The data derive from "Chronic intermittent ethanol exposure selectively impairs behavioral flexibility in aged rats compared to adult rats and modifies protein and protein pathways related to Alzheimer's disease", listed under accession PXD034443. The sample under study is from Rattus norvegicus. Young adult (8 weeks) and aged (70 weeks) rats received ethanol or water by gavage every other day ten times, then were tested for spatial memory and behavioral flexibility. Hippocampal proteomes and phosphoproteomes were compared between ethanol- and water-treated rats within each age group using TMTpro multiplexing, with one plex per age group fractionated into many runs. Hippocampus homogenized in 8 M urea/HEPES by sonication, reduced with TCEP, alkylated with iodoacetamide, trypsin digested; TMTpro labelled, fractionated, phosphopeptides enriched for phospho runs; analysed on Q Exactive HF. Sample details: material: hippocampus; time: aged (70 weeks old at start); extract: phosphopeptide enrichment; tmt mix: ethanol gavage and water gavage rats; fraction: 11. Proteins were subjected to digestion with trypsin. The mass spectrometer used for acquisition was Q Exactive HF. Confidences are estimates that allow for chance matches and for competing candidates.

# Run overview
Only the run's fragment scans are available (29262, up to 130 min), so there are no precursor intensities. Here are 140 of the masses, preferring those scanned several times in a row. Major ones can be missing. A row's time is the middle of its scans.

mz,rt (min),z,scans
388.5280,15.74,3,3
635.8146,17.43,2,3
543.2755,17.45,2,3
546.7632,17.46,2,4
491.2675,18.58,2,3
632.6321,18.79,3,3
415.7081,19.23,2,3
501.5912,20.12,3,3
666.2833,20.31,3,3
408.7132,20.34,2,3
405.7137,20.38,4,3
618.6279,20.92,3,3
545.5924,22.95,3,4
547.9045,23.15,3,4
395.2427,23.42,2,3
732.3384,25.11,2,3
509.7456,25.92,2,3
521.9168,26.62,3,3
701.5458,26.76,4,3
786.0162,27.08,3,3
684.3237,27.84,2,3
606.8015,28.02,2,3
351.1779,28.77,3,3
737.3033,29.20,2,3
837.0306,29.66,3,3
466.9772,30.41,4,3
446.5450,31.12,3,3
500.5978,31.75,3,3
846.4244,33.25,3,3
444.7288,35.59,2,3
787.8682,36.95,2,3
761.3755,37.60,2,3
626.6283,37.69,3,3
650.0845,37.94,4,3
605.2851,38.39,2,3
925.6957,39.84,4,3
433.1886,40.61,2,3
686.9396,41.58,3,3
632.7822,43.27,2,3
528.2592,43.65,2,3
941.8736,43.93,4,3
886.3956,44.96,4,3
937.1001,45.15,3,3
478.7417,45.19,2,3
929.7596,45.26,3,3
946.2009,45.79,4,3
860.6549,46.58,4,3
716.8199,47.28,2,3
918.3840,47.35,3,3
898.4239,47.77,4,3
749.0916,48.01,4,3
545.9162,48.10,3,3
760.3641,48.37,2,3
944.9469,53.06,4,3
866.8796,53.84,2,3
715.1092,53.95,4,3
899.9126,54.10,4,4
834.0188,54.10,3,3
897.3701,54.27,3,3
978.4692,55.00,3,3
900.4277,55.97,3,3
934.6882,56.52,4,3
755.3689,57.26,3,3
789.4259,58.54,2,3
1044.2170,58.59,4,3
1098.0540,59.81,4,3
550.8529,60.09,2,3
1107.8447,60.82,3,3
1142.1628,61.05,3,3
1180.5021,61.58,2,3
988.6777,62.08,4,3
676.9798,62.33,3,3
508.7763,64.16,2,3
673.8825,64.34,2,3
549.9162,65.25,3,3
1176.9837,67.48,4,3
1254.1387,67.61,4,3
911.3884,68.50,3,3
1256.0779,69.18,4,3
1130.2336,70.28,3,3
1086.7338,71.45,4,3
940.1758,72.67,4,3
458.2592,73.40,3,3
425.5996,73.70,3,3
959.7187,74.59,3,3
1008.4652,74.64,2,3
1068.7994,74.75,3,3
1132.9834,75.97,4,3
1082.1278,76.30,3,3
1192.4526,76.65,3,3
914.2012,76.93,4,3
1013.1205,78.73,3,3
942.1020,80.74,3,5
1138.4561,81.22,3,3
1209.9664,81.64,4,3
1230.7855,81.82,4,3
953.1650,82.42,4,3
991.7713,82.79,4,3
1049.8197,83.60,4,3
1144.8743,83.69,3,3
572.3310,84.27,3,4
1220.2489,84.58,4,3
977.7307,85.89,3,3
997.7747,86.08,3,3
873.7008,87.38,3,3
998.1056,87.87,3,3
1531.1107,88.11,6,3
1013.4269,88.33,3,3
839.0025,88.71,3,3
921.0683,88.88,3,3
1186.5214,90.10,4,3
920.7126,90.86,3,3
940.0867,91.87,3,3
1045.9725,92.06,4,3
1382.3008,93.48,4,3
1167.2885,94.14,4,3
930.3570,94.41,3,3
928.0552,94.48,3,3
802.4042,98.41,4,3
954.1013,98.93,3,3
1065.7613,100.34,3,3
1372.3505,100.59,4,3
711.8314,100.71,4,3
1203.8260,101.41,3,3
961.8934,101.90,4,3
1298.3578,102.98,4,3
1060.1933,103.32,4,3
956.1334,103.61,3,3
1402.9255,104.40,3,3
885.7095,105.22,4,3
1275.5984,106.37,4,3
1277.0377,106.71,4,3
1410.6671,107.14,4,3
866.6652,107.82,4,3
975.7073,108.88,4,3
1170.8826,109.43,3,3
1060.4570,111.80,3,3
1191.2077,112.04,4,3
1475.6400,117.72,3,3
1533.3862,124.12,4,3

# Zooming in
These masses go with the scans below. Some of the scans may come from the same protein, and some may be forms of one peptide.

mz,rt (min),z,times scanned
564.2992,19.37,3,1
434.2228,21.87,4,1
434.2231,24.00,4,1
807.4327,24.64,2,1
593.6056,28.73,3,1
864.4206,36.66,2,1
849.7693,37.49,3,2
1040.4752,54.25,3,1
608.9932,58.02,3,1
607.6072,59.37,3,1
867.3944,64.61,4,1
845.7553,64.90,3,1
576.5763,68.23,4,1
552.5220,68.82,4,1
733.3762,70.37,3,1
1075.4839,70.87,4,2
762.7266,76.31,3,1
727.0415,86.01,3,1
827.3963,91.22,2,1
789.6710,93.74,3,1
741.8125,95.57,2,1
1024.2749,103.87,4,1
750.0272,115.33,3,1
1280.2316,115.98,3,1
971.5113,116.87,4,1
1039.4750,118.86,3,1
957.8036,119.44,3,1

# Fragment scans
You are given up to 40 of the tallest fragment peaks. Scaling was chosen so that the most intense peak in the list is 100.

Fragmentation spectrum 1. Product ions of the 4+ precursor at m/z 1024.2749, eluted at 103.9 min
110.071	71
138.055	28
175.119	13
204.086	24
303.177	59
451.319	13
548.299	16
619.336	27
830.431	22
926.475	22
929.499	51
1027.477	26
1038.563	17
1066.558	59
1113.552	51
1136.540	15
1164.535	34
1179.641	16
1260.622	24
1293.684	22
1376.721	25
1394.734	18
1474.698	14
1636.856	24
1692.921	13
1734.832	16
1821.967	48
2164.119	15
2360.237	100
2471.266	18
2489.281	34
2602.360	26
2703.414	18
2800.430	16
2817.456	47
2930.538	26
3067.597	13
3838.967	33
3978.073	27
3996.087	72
Fragment matches:
- 2360.237: y17
- 110.071: H immonium
- 1066.558: b8-H3PO4
- 303.177: y2
- 1113.552: y9
- 929.499: b7-H3PO4
- 1821.967: y12
- 2817.456: y21
- 1164.535: b8
- 2489.281: y18
- 619.336: b4-H3PO4
- 2930.538: y22
- 1027.477: b7
- 2602.360: y19
- 1260.622: y10
- 1636.856: b13-H3PO4
- 830.431: y18+++
- 1293.684: b10-H3PO4
- 2703.414: y20
- 2471.266: y18-H2O
- 1394.734: b11-H3PO4
- 1179.641: b9-H3PO4
- 2800.430: y21-NH3
- 548.299: b3-H3PO4
- 1734.832: b13
- 1136.540: a8
- 2164.119: y15
- 1474.698: b11-H2O
- 3067.597: y23
- 175.119: y1
- 1692.921: y11
Putative peptide: [TMTpro]-S[Phospho]SSAPNVHINTIEPVNIDEK[TMTpro]FPEVELQDQR (very likely); alternatively [TMTpro]-SSS[Phospho]APNVHINTIEPVNIDEK[TMTpro]FPEVELQDQR (long shot); alternatively [TMTpro]-SS[Phospho]SAPNVHINTIEPVNIDEK[TMTpro]FPEVELQDQR (long shot)
Too few site-determining ions to place the modification firmly.

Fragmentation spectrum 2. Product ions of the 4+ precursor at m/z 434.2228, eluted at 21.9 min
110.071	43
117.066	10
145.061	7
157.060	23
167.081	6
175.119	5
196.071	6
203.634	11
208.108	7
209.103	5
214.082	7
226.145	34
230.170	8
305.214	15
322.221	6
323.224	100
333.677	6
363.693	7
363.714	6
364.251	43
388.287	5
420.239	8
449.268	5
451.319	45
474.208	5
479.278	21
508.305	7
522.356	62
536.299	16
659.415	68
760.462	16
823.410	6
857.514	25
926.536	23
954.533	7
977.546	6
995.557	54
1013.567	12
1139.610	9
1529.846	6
Fragment matches:
- 659.415: y3
- 522.356: y2
- 451.319: y1
- 110.071: H immonium
- 364.251: a1
- 857.514: y5
- 926.536: y6-H3PO4
- 479.278: b2
- 760.462: y4
- 536.299: b3
- 305.214: intact tag
- 1013.567: y7-H3PO4
- 117.066: int(SG-CO)
- 145.061: int(SG)
- 508.305: a3
- 209.103: int(HA)
Putative peptide: [TMTpro]-SSGSSS[Phospho]PTHAK[TMTpro] (very likely); alternatively [TMTpro]-SSGSS[Phospho]SPTHAK[TMTpro] (long shot)
Too few site-determining ions to place the modification firmly.

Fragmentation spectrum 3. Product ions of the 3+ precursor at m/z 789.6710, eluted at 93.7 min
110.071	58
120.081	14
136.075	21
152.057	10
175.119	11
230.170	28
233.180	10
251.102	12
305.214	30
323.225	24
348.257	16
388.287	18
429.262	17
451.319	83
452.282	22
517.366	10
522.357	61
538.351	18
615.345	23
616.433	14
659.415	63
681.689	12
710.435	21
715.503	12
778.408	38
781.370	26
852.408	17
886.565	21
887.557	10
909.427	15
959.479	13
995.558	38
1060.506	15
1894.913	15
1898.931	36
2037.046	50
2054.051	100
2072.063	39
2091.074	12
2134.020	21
Fragment matches:
- 451.319: y1
- 659.415: y3
- 522.357: y2
- 110.071: H immonium
- 778.408: b3
- 305.214: intact tag
- 615.345: b2
- 452.282: b1
- 136.075: Y immonium
- 429.262: y5++
- 120.081: F immonium
Putative peptide: [TMTpro]-FYYSS[Phospho]GSS[Phospho]S[Phospho]PTHAK[TMTpro] (long shot); alternatively [TMTpro]-FYYSS[Phospho]GS[Phospho]SS[Phospho]PTHAK[TMTpro] (long shot); alternatively [TMTpro]-FYYS[Phospho]S[Phospho]GSSS[Phospho]PTHAK[TMTpro] (long shot); alternatively [TMTpro]-FYYS[Phospho]SGS[Phospho]SS[Phospho]PTHAK[TMTpro] (long shot)
Too few site-determining ions to place the modification firmly.

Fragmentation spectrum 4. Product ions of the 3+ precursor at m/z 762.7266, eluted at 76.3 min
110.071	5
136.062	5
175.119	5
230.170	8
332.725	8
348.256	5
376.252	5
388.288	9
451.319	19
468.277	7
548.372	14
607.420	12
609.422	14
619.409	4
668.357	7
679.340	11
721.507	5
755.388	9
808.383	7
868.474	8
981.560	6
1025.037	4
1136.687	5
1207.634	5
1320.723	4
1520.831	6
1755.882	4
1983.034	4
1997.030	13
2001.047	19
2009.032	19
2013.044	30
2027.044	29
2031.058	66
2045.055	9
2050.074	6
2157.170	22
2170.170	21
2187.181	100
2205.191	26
Fragment matches:
- 451.319: y1
- 607.420: y2
- 755.388: b4
- 868.474: b5
- 332.725: y3++
- 668.357: b3
- 468.277: b1
- 981.560: b6
- 1520.831: y12-H3PO4
- 1320.723: y10-H3PO4
Putative peptide: [TMTpro]-YAESILENGSSS[Phospho]GRK[TMTpro] (long shot); alternatively [TMTpro]-YAESILENGS[Phospho]SSGRK[TMTpro] (long shot); alternatively [TMTpro]-YAESILENGSS[Phospho]SGRK[TMTpro] (long shot)
Too few site-determining ions to place the modification firmly.

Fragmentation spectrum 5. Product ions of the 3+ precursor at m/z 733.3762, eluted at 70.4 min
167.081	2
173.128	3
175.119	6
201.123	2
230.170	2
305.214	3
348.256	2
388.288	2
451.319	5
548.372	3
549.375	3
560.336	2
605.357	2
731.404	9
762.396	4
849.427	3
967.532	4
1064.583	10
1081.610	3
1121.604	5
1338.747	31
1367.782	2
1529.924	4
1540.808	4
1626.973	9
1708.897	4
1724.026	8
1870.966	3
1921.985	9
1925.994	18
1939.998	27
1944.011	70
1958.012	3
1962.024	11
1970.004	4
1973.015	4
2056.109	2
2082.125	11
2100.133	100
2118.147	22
Fragment matches:
- 1338.747: y13
- 1064.583: y10-NH3
- 731.404: y7
- 175.119: y1
- 1121.604: y11-NH3
- 967.532: y9-NH3
- 1540.808: y15
- 1708.897: y17-H3PO4
- 762.396: b5-H3PO4
- 305.214: intact tag
- 849.427: b6-H3PO4
- 1081.610: y10
- 560.336: b3-H3PO4
Putative peptide: [TMTpro]-SVS[Phospho]SDSLGPPRPALTSSR (toss-up); alternatively [TMTpro]-S[Phospho]VSSDSLGPPRPALTSSR (long shot); alternatively [TMTpro]-SVSS[Phospho]DSLGPPRPALTSSR (long shot)
Too few site-determining ions to place the modification firmly.

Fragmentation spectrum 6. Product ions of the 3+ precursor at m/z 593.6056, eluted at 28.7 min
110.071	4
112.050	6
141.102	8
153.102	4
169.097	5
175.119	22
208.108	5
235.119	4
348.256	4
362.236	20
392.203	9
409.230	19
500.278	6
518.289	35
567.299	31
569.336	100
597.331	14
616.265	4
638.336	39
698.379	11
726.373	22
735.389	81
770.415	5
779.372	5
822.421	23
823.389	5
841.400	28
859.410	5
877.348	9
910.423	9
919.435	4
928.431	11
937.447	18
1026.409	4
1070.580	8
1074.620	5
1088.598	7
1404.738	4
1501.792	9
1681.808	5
Fragment matches:
- 735.389: y7
- 638.336: y6
- 518.289: b3-H3PO4
- 567.299: y5
- 822.421: y8
- 175.119: y1
- 362.236: b1
- 409.230: y3
- 937.447: y9
- 392.203: y3-NH3
- 141.102: int(PA-CO)
- 169.097: int(PA)
- 859.410: b6-H3PO4
- 235.119: int(PH)
- 110.071: H immonium
- 919.435: y9-H2O
- 1026.409: b7-H2O
- 616.265: b3
Putative peptide: [TMTpro]-GSS[Phospho]PEDSPAGTPHR (likely); alternatively [TMTpro]-GS[Phospho]SPEDSPAGTPHR (long shot)
Too few site-determining ions to place the modification firmly.

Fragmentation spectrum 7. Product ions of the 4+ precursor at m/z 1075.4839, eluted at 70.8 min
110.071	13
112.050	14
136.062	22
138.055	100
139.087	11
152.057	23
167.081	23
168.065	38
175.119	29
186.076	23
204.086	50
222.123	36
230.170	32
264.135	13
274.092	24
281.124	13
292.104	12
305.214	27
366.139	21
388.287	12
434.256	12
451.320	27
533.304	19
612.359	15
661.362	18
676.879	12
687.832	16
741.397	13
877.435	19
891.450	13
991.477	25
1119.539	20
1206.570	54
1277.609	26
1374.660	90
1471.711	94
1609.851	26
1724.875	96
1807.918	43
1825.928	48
Fragment matches:
- 1724.875: b9
- 1471.711: y14
- 1374.660: y13
- 1206.570: y11
- 1825.928: b10
- 1807.918: b10-H2O
- 175.119: y1
- 305.214: intact tag
- 1277.609: y12
- 1609.851: b8
- 991.477: y9
- 1119.539: y10
- 533.304: y5
- 877.435: y8
- 661.362: y6
- 687.832: y13++
- 612.359: b5++
- 741.397: b7++
- 434.256: b1
- 676.879: b6++
Putative peptide: [TMTpro]-EIK[TMTpro]EDEEQDTPDS[Phospho]PNGSTS[Phospho]PPASQNSEQGSTLR (toss-up); alternatively [TMTpro]-EIK[TMTpro]EDEEQDTPDS[Phospho]PNGS[Phospho]TSPPASQNSEQGSTLR (long shot); alternatively [TMTpro]-EIK[TMTpro]EDEEQDTPDSPNGS[Phospho]TS[Phospho]PPASQNSEQGSTLR (long shot); alternatively [TMTpro]-EIK[TMTpro]EDEEQDTPDS[Phospho]PNGST[Phospho]SPPASQNSEQGSTLR (long shot)
Too few site-determining ions to place the modification firmly.

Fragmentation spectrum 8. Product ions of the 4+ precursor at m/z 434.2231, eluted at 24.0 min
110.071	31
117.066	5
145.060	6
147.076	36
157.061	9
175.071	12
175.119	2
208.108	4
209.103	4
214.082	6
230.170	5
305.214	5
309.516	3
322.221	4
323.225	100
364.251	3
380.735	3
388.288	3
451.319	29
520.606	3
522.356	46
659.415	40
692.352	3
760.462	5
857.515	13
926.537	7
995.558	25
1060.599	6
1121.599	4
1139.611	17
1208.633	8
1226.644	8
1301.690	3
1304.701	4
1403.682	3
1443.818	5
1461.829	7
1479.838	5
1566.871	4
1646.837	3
The same precursor as scan 2, but 2 min later. Shared peaks include scan 2's y1, y2, y3, y4 and y5.
Fragment matches:
- 522.356: y2
- 659.415: y3
- 110.071: H immonium
- 451.319: y1
- 857.515: y5
- 926.537: y6-H3PO4
- 305.214: intact tag
- 760.462: y4
- 364.251: a1
- 380.735: y4++
- 692.352: b5-H2O
Putative peptide: [TMTpro]-SSGSSS[Phospho]PTHAK[TMTpro] (likely); alternatively [TMTpro]-SSGS[Phospho]SSPTHAK[TMTpro] (long shot); alternatively [TMTpro]-SS[Phospho]GSSSPTHAK[TMTpro] (long shot); alternatively [TMTpro]-S[Phospho]SGSSSPTHAK[TMTpro] (long shot)
Too few site-determining ions to place the modification firmly.

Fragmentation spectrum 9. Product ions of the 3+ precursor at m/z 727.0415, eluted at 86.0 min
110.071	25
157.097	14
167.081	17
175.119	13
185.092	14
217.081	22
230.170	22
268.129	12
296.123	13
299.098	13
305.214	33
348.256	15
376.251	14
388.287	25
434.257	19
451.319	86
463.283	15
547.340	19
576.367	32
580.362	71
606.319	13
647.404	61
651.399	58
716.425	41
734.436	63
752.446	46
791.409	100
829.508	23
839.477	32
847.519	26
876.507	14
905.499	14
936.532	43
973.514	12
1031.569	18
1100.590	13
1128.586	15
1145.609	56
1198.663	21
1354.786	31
Fragment matches:
- 451.319: y1
- 580.362: y2
- 734.436: b5
- 647.404: b4
- 651.399: y3
- 1145.609: b9-H3PO4
- 752.446: y4
- 936.532: y6
- 716.425: b5-H2O
- 305.214: intact tag
- 839.477: y5
- 576.367: b3
- 847.519: b6
- 829.508: b6-H2O
- 1031.569: b8-H3PO4
- 167.081: int(PS-H2O)
- 348.256: a1
- 463.283: b2
- 157.097: int(PS-CO)
- 376.251: b1
- 185.092: int(PS)
Putative peptide: [TMTpro]-ASLASLDS[Phospho]NPSTAEK[TMTpro] (near certain)

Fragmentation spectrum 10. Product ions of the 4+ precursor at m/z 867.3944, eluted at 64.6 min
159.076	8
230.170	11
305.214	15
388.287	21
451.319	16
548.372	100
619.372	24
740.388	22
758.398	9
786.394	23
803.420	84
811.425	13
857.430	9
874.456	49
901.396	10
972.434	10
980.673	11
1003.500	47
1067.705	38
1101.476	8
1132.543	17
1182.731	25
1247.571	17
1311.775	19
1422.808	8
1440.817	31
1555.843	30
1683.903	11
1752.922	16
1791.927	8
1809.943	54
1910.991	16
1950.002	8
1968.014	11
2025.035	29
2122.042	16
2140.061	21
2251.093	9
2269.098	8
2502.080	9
Fragment matches: no ion series assigned
Putative peptide: no reliable match

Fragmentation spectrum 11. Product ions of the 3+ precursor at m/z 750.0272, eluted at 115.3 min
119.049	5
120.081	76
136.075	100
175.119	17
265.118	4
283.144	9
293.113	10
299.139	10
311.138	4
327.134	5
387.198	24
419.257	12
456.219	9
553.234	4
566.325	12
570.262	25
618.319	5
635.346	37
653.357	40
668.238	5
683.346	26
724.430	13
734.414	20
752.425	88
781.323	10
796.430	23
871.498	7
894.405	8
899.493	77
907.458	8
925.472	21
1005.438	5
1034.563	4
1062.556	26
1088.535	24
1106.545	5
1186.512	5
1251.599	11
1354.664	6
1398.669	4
Fragment matches:
- 136.075: Y immonium
- 752.425: b4
- 899.493: b5
- 120.081: F immonium
- 653.357: b3
- 635.346: b3-H2O
- 1062.556: b6
- 683.346: y6-H3PO4
- 570.262: y5-H3PO4
- 387.198: y3
- 1088.535: y9-H3PO4
- 796.430: y7-H3PO4
- 925.472: y8-H3PO4
- 734.414: b4-H2O
- 175.119: y1
- 724.430: a4
- 566.325: b2
- 419.257: b1
- 1251.599: y10-H3PO4
- 781.323: y6
- 293.113: int(YE)
- 299.139: int(YY-CO)
- 283.144: int(FY-CO)
- 456.219: y4-H3PO4
- 894.405: y7
- 871.498: a5
- 1354.664: b8
- 668.238: y5
- 1005.438: y8-H2O
- 327.134: int(YY)
- 1186.512: y9
- 1034.563: a6
- 1398.669: y11-H3PO4
- 265.118: int(YE-CO)
- 311.138: int(FY)
Putative peptide: [TMTpro]-NFSVFYYEILNS[Phospho]PDR (near certain)

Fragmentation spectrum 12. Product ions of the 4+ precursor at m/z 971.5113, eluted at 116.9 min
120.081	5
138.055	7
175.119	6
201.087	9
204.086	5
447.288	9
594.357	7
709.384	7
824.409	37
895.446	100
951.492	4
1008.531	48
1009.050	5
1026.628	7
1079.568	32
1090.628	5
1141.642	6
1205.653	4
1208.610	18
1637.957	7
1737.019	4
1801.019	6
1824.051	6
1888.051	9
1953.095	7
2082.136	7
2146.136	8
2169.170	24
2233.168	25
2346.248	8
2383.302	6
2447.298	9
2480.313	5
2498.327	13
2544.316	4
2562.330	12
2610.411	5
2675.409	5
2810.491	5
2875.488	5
Fragment matches:
- 895.446: b6
- 1008.531: b7
- 824.409: b5
- 1079.568: b8
- 2233.168: y16
- 2169.170: y16-CH4SO
- 1208.610: b9
- 2498.327: y19-CH4SO
- 2562.330: y19
- 201.087: int(AE)
- 447.288: b2
- 1888.051: y13
- 2447.298: y18
- 2346.248: y17
- 2146.136: y15
- 709.384: b4
- 594.357: b3
- 2082.136: y15-CH4SO
- 1026.628: y9-CH4SO
- 1637.957: y11
- 1953.095: y14-CH4SO
- 2383.302: y18-CH4SO
- 1824.051: y13-CH4SO
- 175.119: y1
- 1801.019: y12
- 1090.628: y9
- 120.081: F immonium
- 1009.050: y14++
- 2675.409: y20
- 2875.488: y22
- 2544.316: y19-H2O
- 1205.653: y10
- 1737.019: y12-CH4SO
Putative peptide: [TMTpro]-AAFDDAIAELDTLSEESYK[TMTpro]DSTLIM[Oxidation]QLLR (near certain)

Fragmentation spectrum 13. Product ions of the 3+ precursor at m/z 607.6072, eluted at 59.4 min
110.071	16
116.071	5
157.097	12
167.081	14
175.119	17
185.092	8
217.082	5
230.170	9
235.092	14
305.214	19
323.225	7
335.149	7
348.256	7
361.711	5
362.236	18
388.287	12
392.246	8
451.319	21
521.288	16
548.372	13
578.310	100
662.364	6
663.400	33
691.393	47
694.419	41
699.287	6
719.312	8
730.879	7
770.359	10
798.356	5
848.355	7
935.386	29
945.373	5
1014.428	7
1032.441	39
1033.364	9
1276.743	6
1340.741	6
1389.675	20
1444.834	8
Fragment matches:
- 578.310: b3
- 691.393: b4
- 1032.441: y9-H3PO4
- 663.400: a4
- 935.386: y8-H3PO4
- 1389.675: b10-H3PO4
- 305.214: intact tag
- 521.288: b2
- 167.081: int(PS-H2O)
- 235.092: y2
- 157.097: int(PS-CO)
- 1033.364: y8
- 392.246: b1
- 719.312: y6-H3PO4
- 185.092: int(PS)
- 848.355: y7-H3PO4
- 217.082: y2-H2O
Putative peptide: [TMTpro]-SEGLPSEC[Carbamidomethyl]RS[Phospho]VTD (very likely); alternatively [TMTpro]-SEGLPS[Phospho]EC[Carbamidomethyl]RSVTD (long shot)
Too few site-determining ions to place the modification firmly.

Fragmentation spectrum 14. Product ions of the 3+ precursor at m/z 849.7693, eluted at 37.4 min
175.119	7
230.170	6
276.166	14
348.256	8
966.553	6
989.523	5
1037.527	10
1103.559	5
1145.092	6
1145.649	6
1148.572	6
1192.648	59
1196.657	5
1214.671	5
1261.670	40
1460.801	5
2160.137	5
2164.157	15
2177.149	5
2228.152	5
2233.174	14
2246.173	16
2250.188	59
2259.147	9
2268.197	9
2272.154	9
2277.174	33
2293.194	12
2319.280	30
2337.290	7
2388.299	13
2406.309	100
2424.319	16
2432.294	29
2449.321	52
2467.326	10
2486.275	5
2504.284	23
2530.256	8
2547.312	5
Fragment matches: no ion series assigned
Putative peptide: no peptide assigned

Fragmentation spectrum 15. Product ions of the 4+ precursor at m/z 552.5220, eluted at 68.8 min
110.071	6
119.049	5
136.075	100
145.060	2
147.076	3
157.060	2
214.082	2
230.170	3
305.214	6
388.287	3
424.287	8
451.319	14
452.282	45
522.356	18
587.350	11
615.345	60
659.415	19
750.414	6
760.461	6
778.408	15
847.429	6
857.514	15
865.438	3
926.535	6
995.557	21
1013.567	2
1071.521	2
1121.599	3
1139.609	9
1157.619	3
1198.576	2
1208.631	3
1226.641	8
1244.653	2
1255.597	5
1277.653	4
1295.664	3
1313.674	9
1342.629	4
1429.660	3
Compared with scan 2, this peptide measures about 473.20 Da heavier. The peaks in common include that scan's y1, y2, y3, y4 and y5.
Fragment matches:
- 136.075: Y immonium
- 615.345: b2
- 452.282: b1
- 659.415: y3
- 522.356: y2
- 778.408: b3
- 857.514: y5
- 451.319: y1
- 587.350: a2
- 424.287: a1
- 110.071: H immonium
- 847.429: b4-H2O
- 926.535: y6-H3PO4
- 305.214: intact tag
- 760.461: y4
- 750.414: a3
- 1255.597: y9
- 1342.629: y10
- 1157.619: y9-H3PO4
- 1429.660: y11
- 865.438: b4
- 1198.576: y8
- 145.060: int(SG)
- 1244.653: y10-H3PO4
- 1013.567: y7-H3PO4
Putative peptide: [TMTpro]-FYYSSGSSS[Phospho]PTHAK[TMTpro] (very likely); alternatively [TMTpro]-FYYSSGSS[Phospho]SPTHAK[TMTpro] (long shot)
Too few site-determining ions to place the modification firmly.

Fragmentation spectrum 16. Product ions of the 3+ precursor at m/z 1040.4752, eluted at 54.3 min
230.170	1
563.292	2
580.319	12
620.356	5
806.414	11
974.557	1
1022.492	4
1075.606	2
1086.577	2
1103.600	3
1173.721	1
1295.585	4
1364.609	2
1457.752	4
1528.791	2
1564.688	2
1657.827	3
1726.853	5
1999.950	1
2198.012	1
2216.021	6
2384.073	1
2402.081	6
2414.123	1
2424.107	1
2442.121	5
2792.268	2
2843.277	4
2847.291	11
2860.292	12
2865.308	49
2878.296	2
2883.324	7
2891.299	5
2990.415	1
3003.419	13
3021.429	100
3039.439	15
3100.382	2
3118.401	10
Fragment matches:
- 580.319: y6
- 806.414: y8
- 2402.081: y24-H3PO4
- 2216.021: b19-H3PO4
- 2442.121: b21-H3PO4
- 1726.853: b14-H3PO4
- 620.356: b3
- 1295.585: y13
- 1457.752: b11
- 1022.492: y10
- 1103.600: b7
- 1657.827: b13
- 563.292: y6-NH3
- 1564.688: y16-H3PO4
- 1075.606: a7
- 1528.791: b12
- 1086.577: b7-NH3
- 974.557: b6
- 1999.950: b17-H3PO4
Putative peptide: [TMTpro]-SVEPTREPGAEAES[Phospho]GSESEPEPGPGPR (very likely)

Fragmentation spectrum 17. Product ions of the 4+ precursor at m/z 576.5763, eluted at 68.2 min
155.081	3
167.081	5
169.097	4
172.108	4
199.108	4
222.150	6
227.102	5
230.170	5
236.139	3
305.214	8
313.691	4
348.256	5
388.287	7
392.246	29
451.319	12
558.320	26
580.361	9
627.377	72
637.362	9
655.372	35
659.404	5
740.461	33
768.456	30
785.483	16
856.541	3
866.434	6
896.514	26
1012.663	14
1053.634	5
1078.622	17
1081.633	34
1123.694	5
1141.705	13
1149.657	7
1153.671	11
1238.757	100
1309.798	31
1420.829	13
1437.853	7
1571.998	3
Fragment matches:
- 1238.757: y5
- 655.372: b4-H3PO4
- 1309.798: y6
- 768.456: b5-H3PO4
- 392.246: b1
- 558.320: b3-H3PO4
- 896.514: b6-H3PO4
- 1012.663: y3
- 1420.829: y7-NH3
- 1141.705: y4
- 451.319: y1
- 580.361: y2
- 305.214: intact tag
- 1437.853: y7
- 866.434: b5
- 227.102: int(PE)
- 659.404: int(PEK[TMTpro])
- 1123.694: y4-H2O
- 199.108: int(PE-CO)
- 169.097: int(AP)
Putative peptide: [TMTpro]-SPS[Phospho]PLQAPEK[TMTpro]EK[TMTpro] (near certain)

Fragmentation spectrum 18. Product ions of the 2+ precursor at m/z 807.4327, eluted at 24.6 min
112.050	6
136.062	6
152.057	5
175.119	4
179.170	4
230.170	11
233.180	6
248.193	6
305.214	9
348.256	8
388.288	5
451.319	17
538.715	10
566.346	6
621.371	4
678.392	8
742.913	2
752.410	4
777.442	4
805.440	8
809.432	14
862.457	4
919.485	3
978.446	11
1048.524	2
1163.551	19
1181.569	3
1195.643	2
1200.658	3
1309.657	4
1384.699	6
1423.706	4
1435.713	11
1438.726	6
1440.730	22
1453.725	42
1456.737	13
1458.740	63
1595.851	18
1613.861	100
Fragment matches:
- 1613.861: precursor
- 1163.551: b8
- 451.319: y1
- 809.432: y5
- 305.214: intact tag
- 678.392: y7++
- 805.440: b4
- 566.346: y2
- 752.410: y4
- 862.457: b5
- 621.371: y6++
- 777.442: a4
- 919.485: b6
- 742.913: y8++
- 1048.524: b7
Putative peptide: EENK[TMTpro]GGEDK[TMTpro] (near certain)

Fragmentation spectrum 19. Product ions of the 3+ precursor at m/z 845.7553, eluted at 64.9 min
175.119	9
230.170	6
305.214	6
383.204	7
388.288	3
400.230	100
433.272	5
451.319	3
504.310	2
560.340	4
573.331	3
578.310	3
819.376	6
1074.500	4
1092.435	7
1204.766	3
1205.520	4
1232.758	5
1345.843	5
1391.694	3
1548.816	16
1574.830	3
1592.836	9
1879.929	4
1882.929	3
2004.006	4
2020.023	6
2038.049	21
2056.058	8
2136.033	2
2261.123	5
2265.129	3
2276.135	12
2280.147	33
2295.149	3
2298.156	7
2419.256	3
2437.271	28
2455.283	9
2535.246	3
Fragment matches:
- 400.230: y4
- 2038.049: b13-H3PO4
- 175.119: y1
- 383.204: y4-NH3
- 1092.435: y10
- 305.214: intact tag
- 1345.843: b7-H3PO4
- 433.272: b1
- 1232.758: b6-H3PO4
- 560.340: b5-H3PO4++
- 1205.520: y11
- 573.331: b3-H3PO4
- 2535.246: precursor
- 504.310: b2
- 2136.033: b13
Putative peptide: [TMTpro]-QAS[Phospho]K[TMTpro]NLLSC[Carbamidomethyl]ENSDPGAR (near certain)

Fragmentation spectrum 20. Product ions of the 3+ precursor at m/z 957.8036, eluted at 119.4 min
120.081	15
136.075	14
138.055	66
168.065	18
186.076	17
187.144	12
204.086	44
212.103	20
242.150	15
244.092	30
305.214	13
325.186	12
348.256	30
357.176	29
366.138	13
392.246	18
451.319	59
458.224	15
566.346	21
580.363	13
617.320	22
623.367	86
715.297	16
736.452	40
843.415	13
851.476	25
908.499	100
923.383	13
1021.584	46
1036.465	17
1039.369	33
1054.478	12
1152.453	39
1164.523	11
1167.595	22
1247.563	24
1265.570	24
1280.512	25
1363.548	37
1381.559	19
Fragment matches:
- 908.499: y6
- 623.367: y3
- 451.319: y1
- 1021.584: y7
- 736.452: y4
- 1152.453: b7
- 1363.548: b9-H2O
- 1039.369: b6
- 244.092: int(QD)
- 357.176: int(LQD)
- 1280.512: b8
- 851.476: y5
- 566.346: y2
- 1381.559: b9
- 392.246: b1
- 715.297: b4-H3PO4
- 458.224: int(TLQD)
- 242.150: int(LQ)
- 305.214: intact tag
- 1054.478: b7-H3PO4
Putative peptide: [TMTpro]-SSS[Phospho]S[Phospho]PELQTLQDILGDLGDK[TMTpro] (toss-up); alternatively [TMTpro]-SS[Phospho]SS[Phospho]PELQTLQDILGDLGDK[TMTpro] (long shot); alternatively [TMTpro]-SS[Phospho]S[Phospho]SPELQTLQDILGDLGDK[TMTpro] (long shot)
Too few site-determining ions to place the modification firmly.

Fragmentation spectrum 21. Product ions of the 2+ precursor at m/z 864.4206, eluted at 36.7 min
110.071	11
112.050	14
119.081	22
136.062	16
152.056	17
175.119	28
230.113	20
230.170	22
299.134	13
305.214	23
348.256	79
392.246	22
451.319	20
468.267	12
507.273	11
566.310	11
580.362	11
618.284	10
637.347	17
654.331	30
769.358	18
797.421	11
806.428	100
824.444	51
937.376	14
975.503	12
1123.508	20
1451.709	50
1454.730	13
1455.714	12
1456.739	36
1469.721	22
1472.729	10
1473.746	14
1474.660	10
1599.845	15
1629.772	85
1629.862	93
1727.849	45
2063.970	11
Fragment matches:
- 305.214: intact tag
- 392.246: b1
- 451.319: y1
- 637.347: b4
- 566.310: b3
- 580.362: y2
Putative peptide: [TMTpro]-SSSAS[Phospho]SQEEK[TMTpro] (toss-up); alternatively [TMTpro]-SSSASS[Phospho]QEEK[TMTpro] (long shot)
Too few site-determining ions to place the modification firmly.

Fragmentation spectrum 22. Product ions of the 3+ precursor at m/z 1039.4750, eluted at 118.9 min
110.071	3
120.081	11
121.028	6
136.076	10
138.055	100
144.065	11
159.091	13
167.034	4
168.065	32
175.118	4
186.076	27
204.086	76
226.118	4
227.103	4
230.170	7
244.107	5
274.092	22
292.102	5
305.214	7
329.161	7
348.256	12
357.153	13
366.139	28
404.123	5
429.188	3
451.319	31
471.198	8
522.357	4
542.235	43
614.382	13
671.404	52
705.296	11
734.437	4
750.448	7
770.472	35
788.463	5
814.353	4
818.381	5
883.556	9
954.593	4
Fragment matches:
- 671.404: y3
- 542.235: b5
- 770.472: y4
- 451.319: y1
- 614.382: y2
- 357.153: b3
- 159.091: W immonium
- 705.296: b6
- 136.076: Y immonium
- 883.556: y5
- 471.198: b4
- 305.214: intact tag
- 329.161: a3
- 818.381: b7
- 404.123: int(C[Carbamidomethyl]QD)
- 954.593: y6
- 429.188: int(GWNA)
Putative peptide: [Acetyl]-AGWNAYIDS[Phospho]LMADGTC[Carbamidomethyl]QDAAIVGYK[TMTpro] (likely); alternatively [Acetyl]-AGWNAYIDSLMADGT[Phospho]C[Carbamidomethyl]QDAAIVGYK[TMTpro] (long shot)
Too few site-determining ions to place the modification firmly.

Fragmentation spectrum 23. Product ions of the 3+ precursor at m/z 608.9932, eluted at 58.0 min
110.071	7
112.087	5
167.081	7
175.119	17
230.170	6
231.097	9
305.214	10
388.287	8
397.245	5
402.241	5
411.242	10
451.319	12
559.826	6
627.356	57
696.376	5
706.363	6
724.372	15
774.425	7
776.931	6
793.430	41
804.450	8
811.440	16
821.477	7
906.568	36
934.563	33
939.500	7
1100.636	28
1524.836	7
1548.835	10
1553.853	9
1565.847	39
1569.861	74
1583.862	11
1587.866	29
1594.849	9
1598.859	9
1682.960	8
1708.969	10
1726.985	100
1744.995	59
Fragment matches:
- 627.356: y5
- 793.430: y7-H3PO4
- 906.568: a6
- 934.563: b6
- 1100.636: b8-H3PO4
- 175.119: y1
- 411.242: b5++
- 305.214: intact tag
- 804.450: b5-NH3
- 821.477: b5
- 402.241: y3
- 696.376: y6-H3PO4
- 112.087: R-NH3 immonium
Putative peptide: [TMTpro]-RTTGTIPS[Phospho]PQNLR (near certain)

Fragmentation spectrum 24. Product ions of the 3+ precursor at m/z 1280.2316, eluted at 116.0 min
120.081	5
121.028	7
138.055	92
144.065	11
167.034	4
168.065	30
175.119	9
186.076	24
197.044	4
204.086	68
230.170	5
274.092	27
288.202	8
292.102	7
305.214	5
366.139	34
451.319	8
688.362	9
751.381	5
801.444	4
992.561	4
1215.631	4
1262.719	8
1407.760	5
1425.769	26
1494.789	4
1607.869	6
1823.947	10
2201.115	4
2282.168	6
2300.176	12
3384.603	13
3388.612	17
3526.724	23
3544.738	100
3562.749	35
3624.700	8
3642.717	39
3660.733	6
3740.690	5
Fragment matches: no ion series assigned
Putative peptide: no confident match

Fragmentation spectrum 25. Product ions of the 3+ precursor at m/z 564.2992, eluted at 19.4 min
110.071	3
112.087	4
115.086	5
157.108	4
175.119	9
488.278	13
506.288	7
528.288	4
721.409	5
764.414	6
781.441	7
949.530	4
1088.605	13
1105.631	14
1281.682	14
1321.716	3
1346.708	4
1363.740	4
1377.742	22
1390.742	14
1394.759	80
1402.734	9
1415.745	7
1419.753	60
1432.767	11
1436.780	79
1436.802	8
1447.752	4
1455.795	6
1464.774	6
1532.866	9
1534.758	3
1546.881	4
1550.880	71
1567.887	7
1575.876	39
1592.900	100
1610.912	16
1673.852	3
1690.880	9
Fragment matches:
- 1105.631: y9
- 488.278: b3-H3PO4
- 1088.605: y9-NH3
- 175.119: y1
- 1690.880: precursor
- 781.441: y6
- 764.414: y6-NH3
- 112.087: R-NH3 immonium
- 528.288: y4
- 157.108: y1-H2O
Putative peptide: [TMTpro]-GGS[Phospho]PARPRPQQR (very likely)

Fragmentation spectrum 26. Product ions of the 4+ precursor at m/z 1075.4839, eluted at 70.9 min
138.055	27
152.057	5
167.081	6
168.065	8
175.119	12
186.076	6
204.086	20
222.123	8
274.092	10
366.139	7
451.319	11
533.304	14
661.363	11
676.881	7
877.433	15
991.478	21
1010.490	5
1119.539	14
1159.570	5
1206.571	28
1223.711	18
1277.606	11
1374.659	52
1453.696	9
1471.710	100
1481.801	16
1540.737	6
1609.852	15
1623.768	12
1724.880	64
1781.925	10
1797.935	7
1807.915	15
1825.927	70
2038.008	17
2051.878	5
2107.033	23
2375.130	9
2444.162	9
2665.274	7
Fragment matches:
- 1471.710: y14
- 1825.927: b10
- 1724.880: b9
- 1374.659: y13
- 1206.571: y11
- 2107.033: b13-H3PO4
- 991.478: y9
- 1223.711: b5
- 2038.008: b12
- 1481.801: b7
- 877.433: y8
- 1807.915: b10-H2O
- 1609.852: b8
- 1119.539: y10
- 533.304: y5
- 175.119: y1
- 1277.606: y12
- 661.363: y6
- 2375.130: b16-H3PO4
- 1453.696: y14-H2O
- 1797.935: a10
- 676.881: b6++
- 1540.737: y15-H3PO4
- 1159.570: b15-H3PO4++
Putative peptide: [TMTpro]-EIK[TMTpro]EDEEQDTPDS[Phospho]PNGSTS[Phospho]PPASQNSEQGSTLR (very likely)

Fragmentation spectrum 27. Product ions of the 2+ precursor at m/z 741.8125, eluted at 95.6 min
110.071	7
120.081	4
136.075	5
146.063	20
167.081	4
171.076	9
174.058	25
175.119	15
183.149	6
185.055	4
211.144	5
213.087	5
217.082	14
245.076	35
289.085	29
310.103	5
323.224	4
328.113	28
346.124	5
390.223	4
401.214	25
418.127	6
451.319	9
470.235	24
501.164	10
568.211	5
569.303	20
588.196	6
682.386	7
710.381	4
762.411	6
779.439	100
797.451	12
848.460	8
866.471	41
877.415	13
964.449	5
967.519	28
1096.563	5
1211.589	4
Fragment matches:
- 779.439: y7-H3PO4
- 866.471: y8-H3PO4
- 245.076: int(DE)
- 289.085: b2
- 328.113: int(DET-H2O)
- 967.519: y9-H3PO4
- 174.058: b1
- 401.214: y3
- 470.235: y4-H3PO4
- 146.063: a1
- 569.303: y5-H3PO4
- 175.119: y1
- 217.082: int(DE-CO)
- 877.415: y7
- 501.164: b4-H2O
- 682.386: y6-H3PO4
- 183.149: int(PL-CO)
- 418.127: b3
- 588.196: b5-H2O
- 346.124: int(DET)
- 211.144: int(PL)
- 964.449: y8
- 568.211: y4
- 1096.563: y10-H3PO4
- 1211.589: y11-H3PO4
- 390.223: y7-H3PO4++
Putative peptide: [Acetyl]-MDETSPLVS[Phospho]PER (near certain)

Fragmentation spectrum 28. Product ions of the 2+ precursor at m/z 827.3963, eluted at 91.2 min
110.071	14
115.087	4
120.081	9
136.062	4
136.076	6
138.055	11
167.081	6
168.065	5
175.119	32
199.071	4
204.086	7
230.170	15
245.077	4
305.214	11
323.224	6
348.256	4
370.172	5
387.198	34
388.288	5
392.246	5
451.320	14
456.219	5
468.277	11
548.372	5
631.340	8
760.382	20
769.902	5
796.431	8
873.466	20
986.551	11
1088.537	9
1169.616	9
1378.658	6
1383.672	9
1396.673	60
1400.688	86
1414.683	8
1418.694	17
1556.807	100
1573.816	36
Against scan 11, the neutral mass is about 594.28 Da lighter. The peaks in common include scan 11's y1 and y3. Shifted by that mass: that scan's b6 to 468.277 (b1 here), b8 to 760.382 (b3 here).
Fragment matches:
- 387.198: y3
- 175.119: y1
- 760.382: b3
- 873.466: b4
- 468.277: b1
- 986.551: b5
- 305.214: intact tag
- 1088.537: y9-H3PO4
- 1169.616: b7-H3PO4
- 631.340: b2
- 796.431: y7-H3PO4
- 136.076: Y immonium
- 456.219: y4-H3PO4
- 370.172: y3-NH3
Putative peptide: [TMTpro]-YYEILNS[Phospho]PDR (near certain)

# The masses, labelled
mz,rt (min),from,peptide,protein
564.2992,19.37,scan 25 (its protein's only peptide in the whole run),[TMTpro]-GGS[Phospho]PARPRPQQR,Lrfn1 (rests on one peptide)
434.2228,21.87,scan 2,[TMTpro]-SSGSSS[Phospho]PTHAK[TMTpro] (site uncertain),Cldn11
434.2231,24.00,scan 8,[TMTpro]-SSGSSS[Phospho]PTHAK[TMTpro] (site uncertain),Cldn11
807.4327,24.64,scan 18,EENK[TMTpro]GGEDK[TMTpro],Ywhae
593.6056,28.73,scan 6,[TMTpro]-GSS[Phospho]PEDSPAGTPHR (site uncertain),Apc2
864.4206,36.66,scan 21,[TMTpro]-SSSAS[Phospho]SQEEK[TMTpro] (site uncertain),Tsc2
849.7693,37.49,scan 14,not assigned,-
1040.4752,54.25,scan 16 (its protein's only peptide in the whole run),[TMTpro]-SVEPTREPGAEAES[Phospho]GSESEPEPGPGPR,Unc119 (rests on one peptide)
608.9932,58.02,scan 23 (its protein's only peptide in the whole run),[TMTpro]-RTTGTIPS[Phospho]PQNLR,Mpp3 (rests on one peptide)
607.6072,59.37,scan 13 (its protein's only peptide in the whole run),[TMTpro]-SEGLPSEC[Carbamidomethyl]RS[Phospho]VTD (site uncertain),Hopx (rests on one peptide)
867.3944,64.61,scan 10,not assigned,-
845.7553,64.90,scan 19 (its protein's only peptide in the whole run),[TMTpro]-QAS[Phospho]K[TMTpro]NLLSC[Carbamidomethyl]ENSDPGAR,Gad1 (rests on one peptide)
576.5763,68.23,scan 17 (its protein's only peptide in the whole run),[TMTpro]-SPS[Phospho]PLQAPEK[TMTpro]EK[TMTpro],Efr3b (rests on one peptide)
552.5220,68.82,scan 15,[TMTpro]-FYYSSGSSS[Phospho]PTHAK[TMTpro] (site uncertain),Cldn11
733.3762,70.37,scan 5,[TMTpro]-SVS[Phospho]SDSLGPPRPALTSSR (site uncertain),Camsap3
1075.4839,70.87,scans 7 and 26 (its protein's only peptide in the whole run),[TMTpro]-EIK[TMTpro]EDEEQDTPDS[Phospho]PNGSTS[Phospho]PPASQNSEQGSTLR,Jmjd1c (rests on one peptide)
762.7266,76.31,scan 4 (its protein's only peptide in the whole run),[TMTpro]-YAESILENGSSS[Phospho]GRK[TMTpro] (site uncertain),Hectd4 (rests on one peptide)
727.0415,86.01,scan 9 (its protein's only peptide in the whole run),[TMTpro]-ASLASLDS[Phospho]NPSTAEK[TMTpro],Dock10 (rests on one peptide)
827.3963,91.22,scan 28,[TMTpro]-YYEILNS[Phospho]PDR,Ywhae
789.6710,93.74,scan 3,[TMTpro]-FYYSS[Phospho]GSS[Phospho]S[Phospho]PTHAK[TMTpro] (only a guess),"Cldn11, if the peptide is right"
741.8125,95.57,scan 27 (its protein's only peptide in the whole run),[Acetyl]-MDETSPLVS[Phospho]PER,Pi4k2a (rests on one peptide)
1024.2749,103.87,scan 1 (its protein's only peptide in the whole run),[TMTpro]-S[Phospho]SSAPNVHINTIEPVNIDEK[TMTpro]FPEVELQDQR (site uncertain),Braf (rests on one peptide)
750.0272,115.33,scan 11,[TMTpro]-NFSVFYYEILNS[Phospho]PDR,Ywhae
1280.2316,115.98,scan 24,not assigned,-
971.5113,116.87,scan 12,[TMTpro]-AAFDDAIAELDTLSEESYK[TMTpro]DSTLIM[Oxidation]QLLR,Ywhae
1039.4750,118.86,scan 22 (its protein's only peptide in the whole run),[Acetyl]-AGWNAYIDS[Phospho]LMADGTC[Carbamidomethyl]QDAAIVGYK[TMTpro] (site uncertain),Pfn1 (rests on one peptide)
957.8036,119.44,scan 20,[TMTpro]-SSS[Phospho]S[Phospho]PELQTLQDILGDLGDK[TMTpro] (site uncertain),Tsc2

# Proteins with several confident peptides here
- Scans 2, 8 and 15: 2 peptides of Claudin-11 (Cldn11, Q99P82). These scans cover residues 190-203 of its 207 residues. Scan 3 may belong here too.
- Scans 11, 12, 18 and 28: 4 peptides of 14-3-3 protein epsilon (Ywhae, P62260). These scans cover residues 70-78, 176-190 and 197-225 of its 255 residues.
- Scans 20 and 21: 2 peptides of Tuberin (Tsc2, P49816). These scans cover residues 1339-1348 and 1387-1406 of its 1809 residues.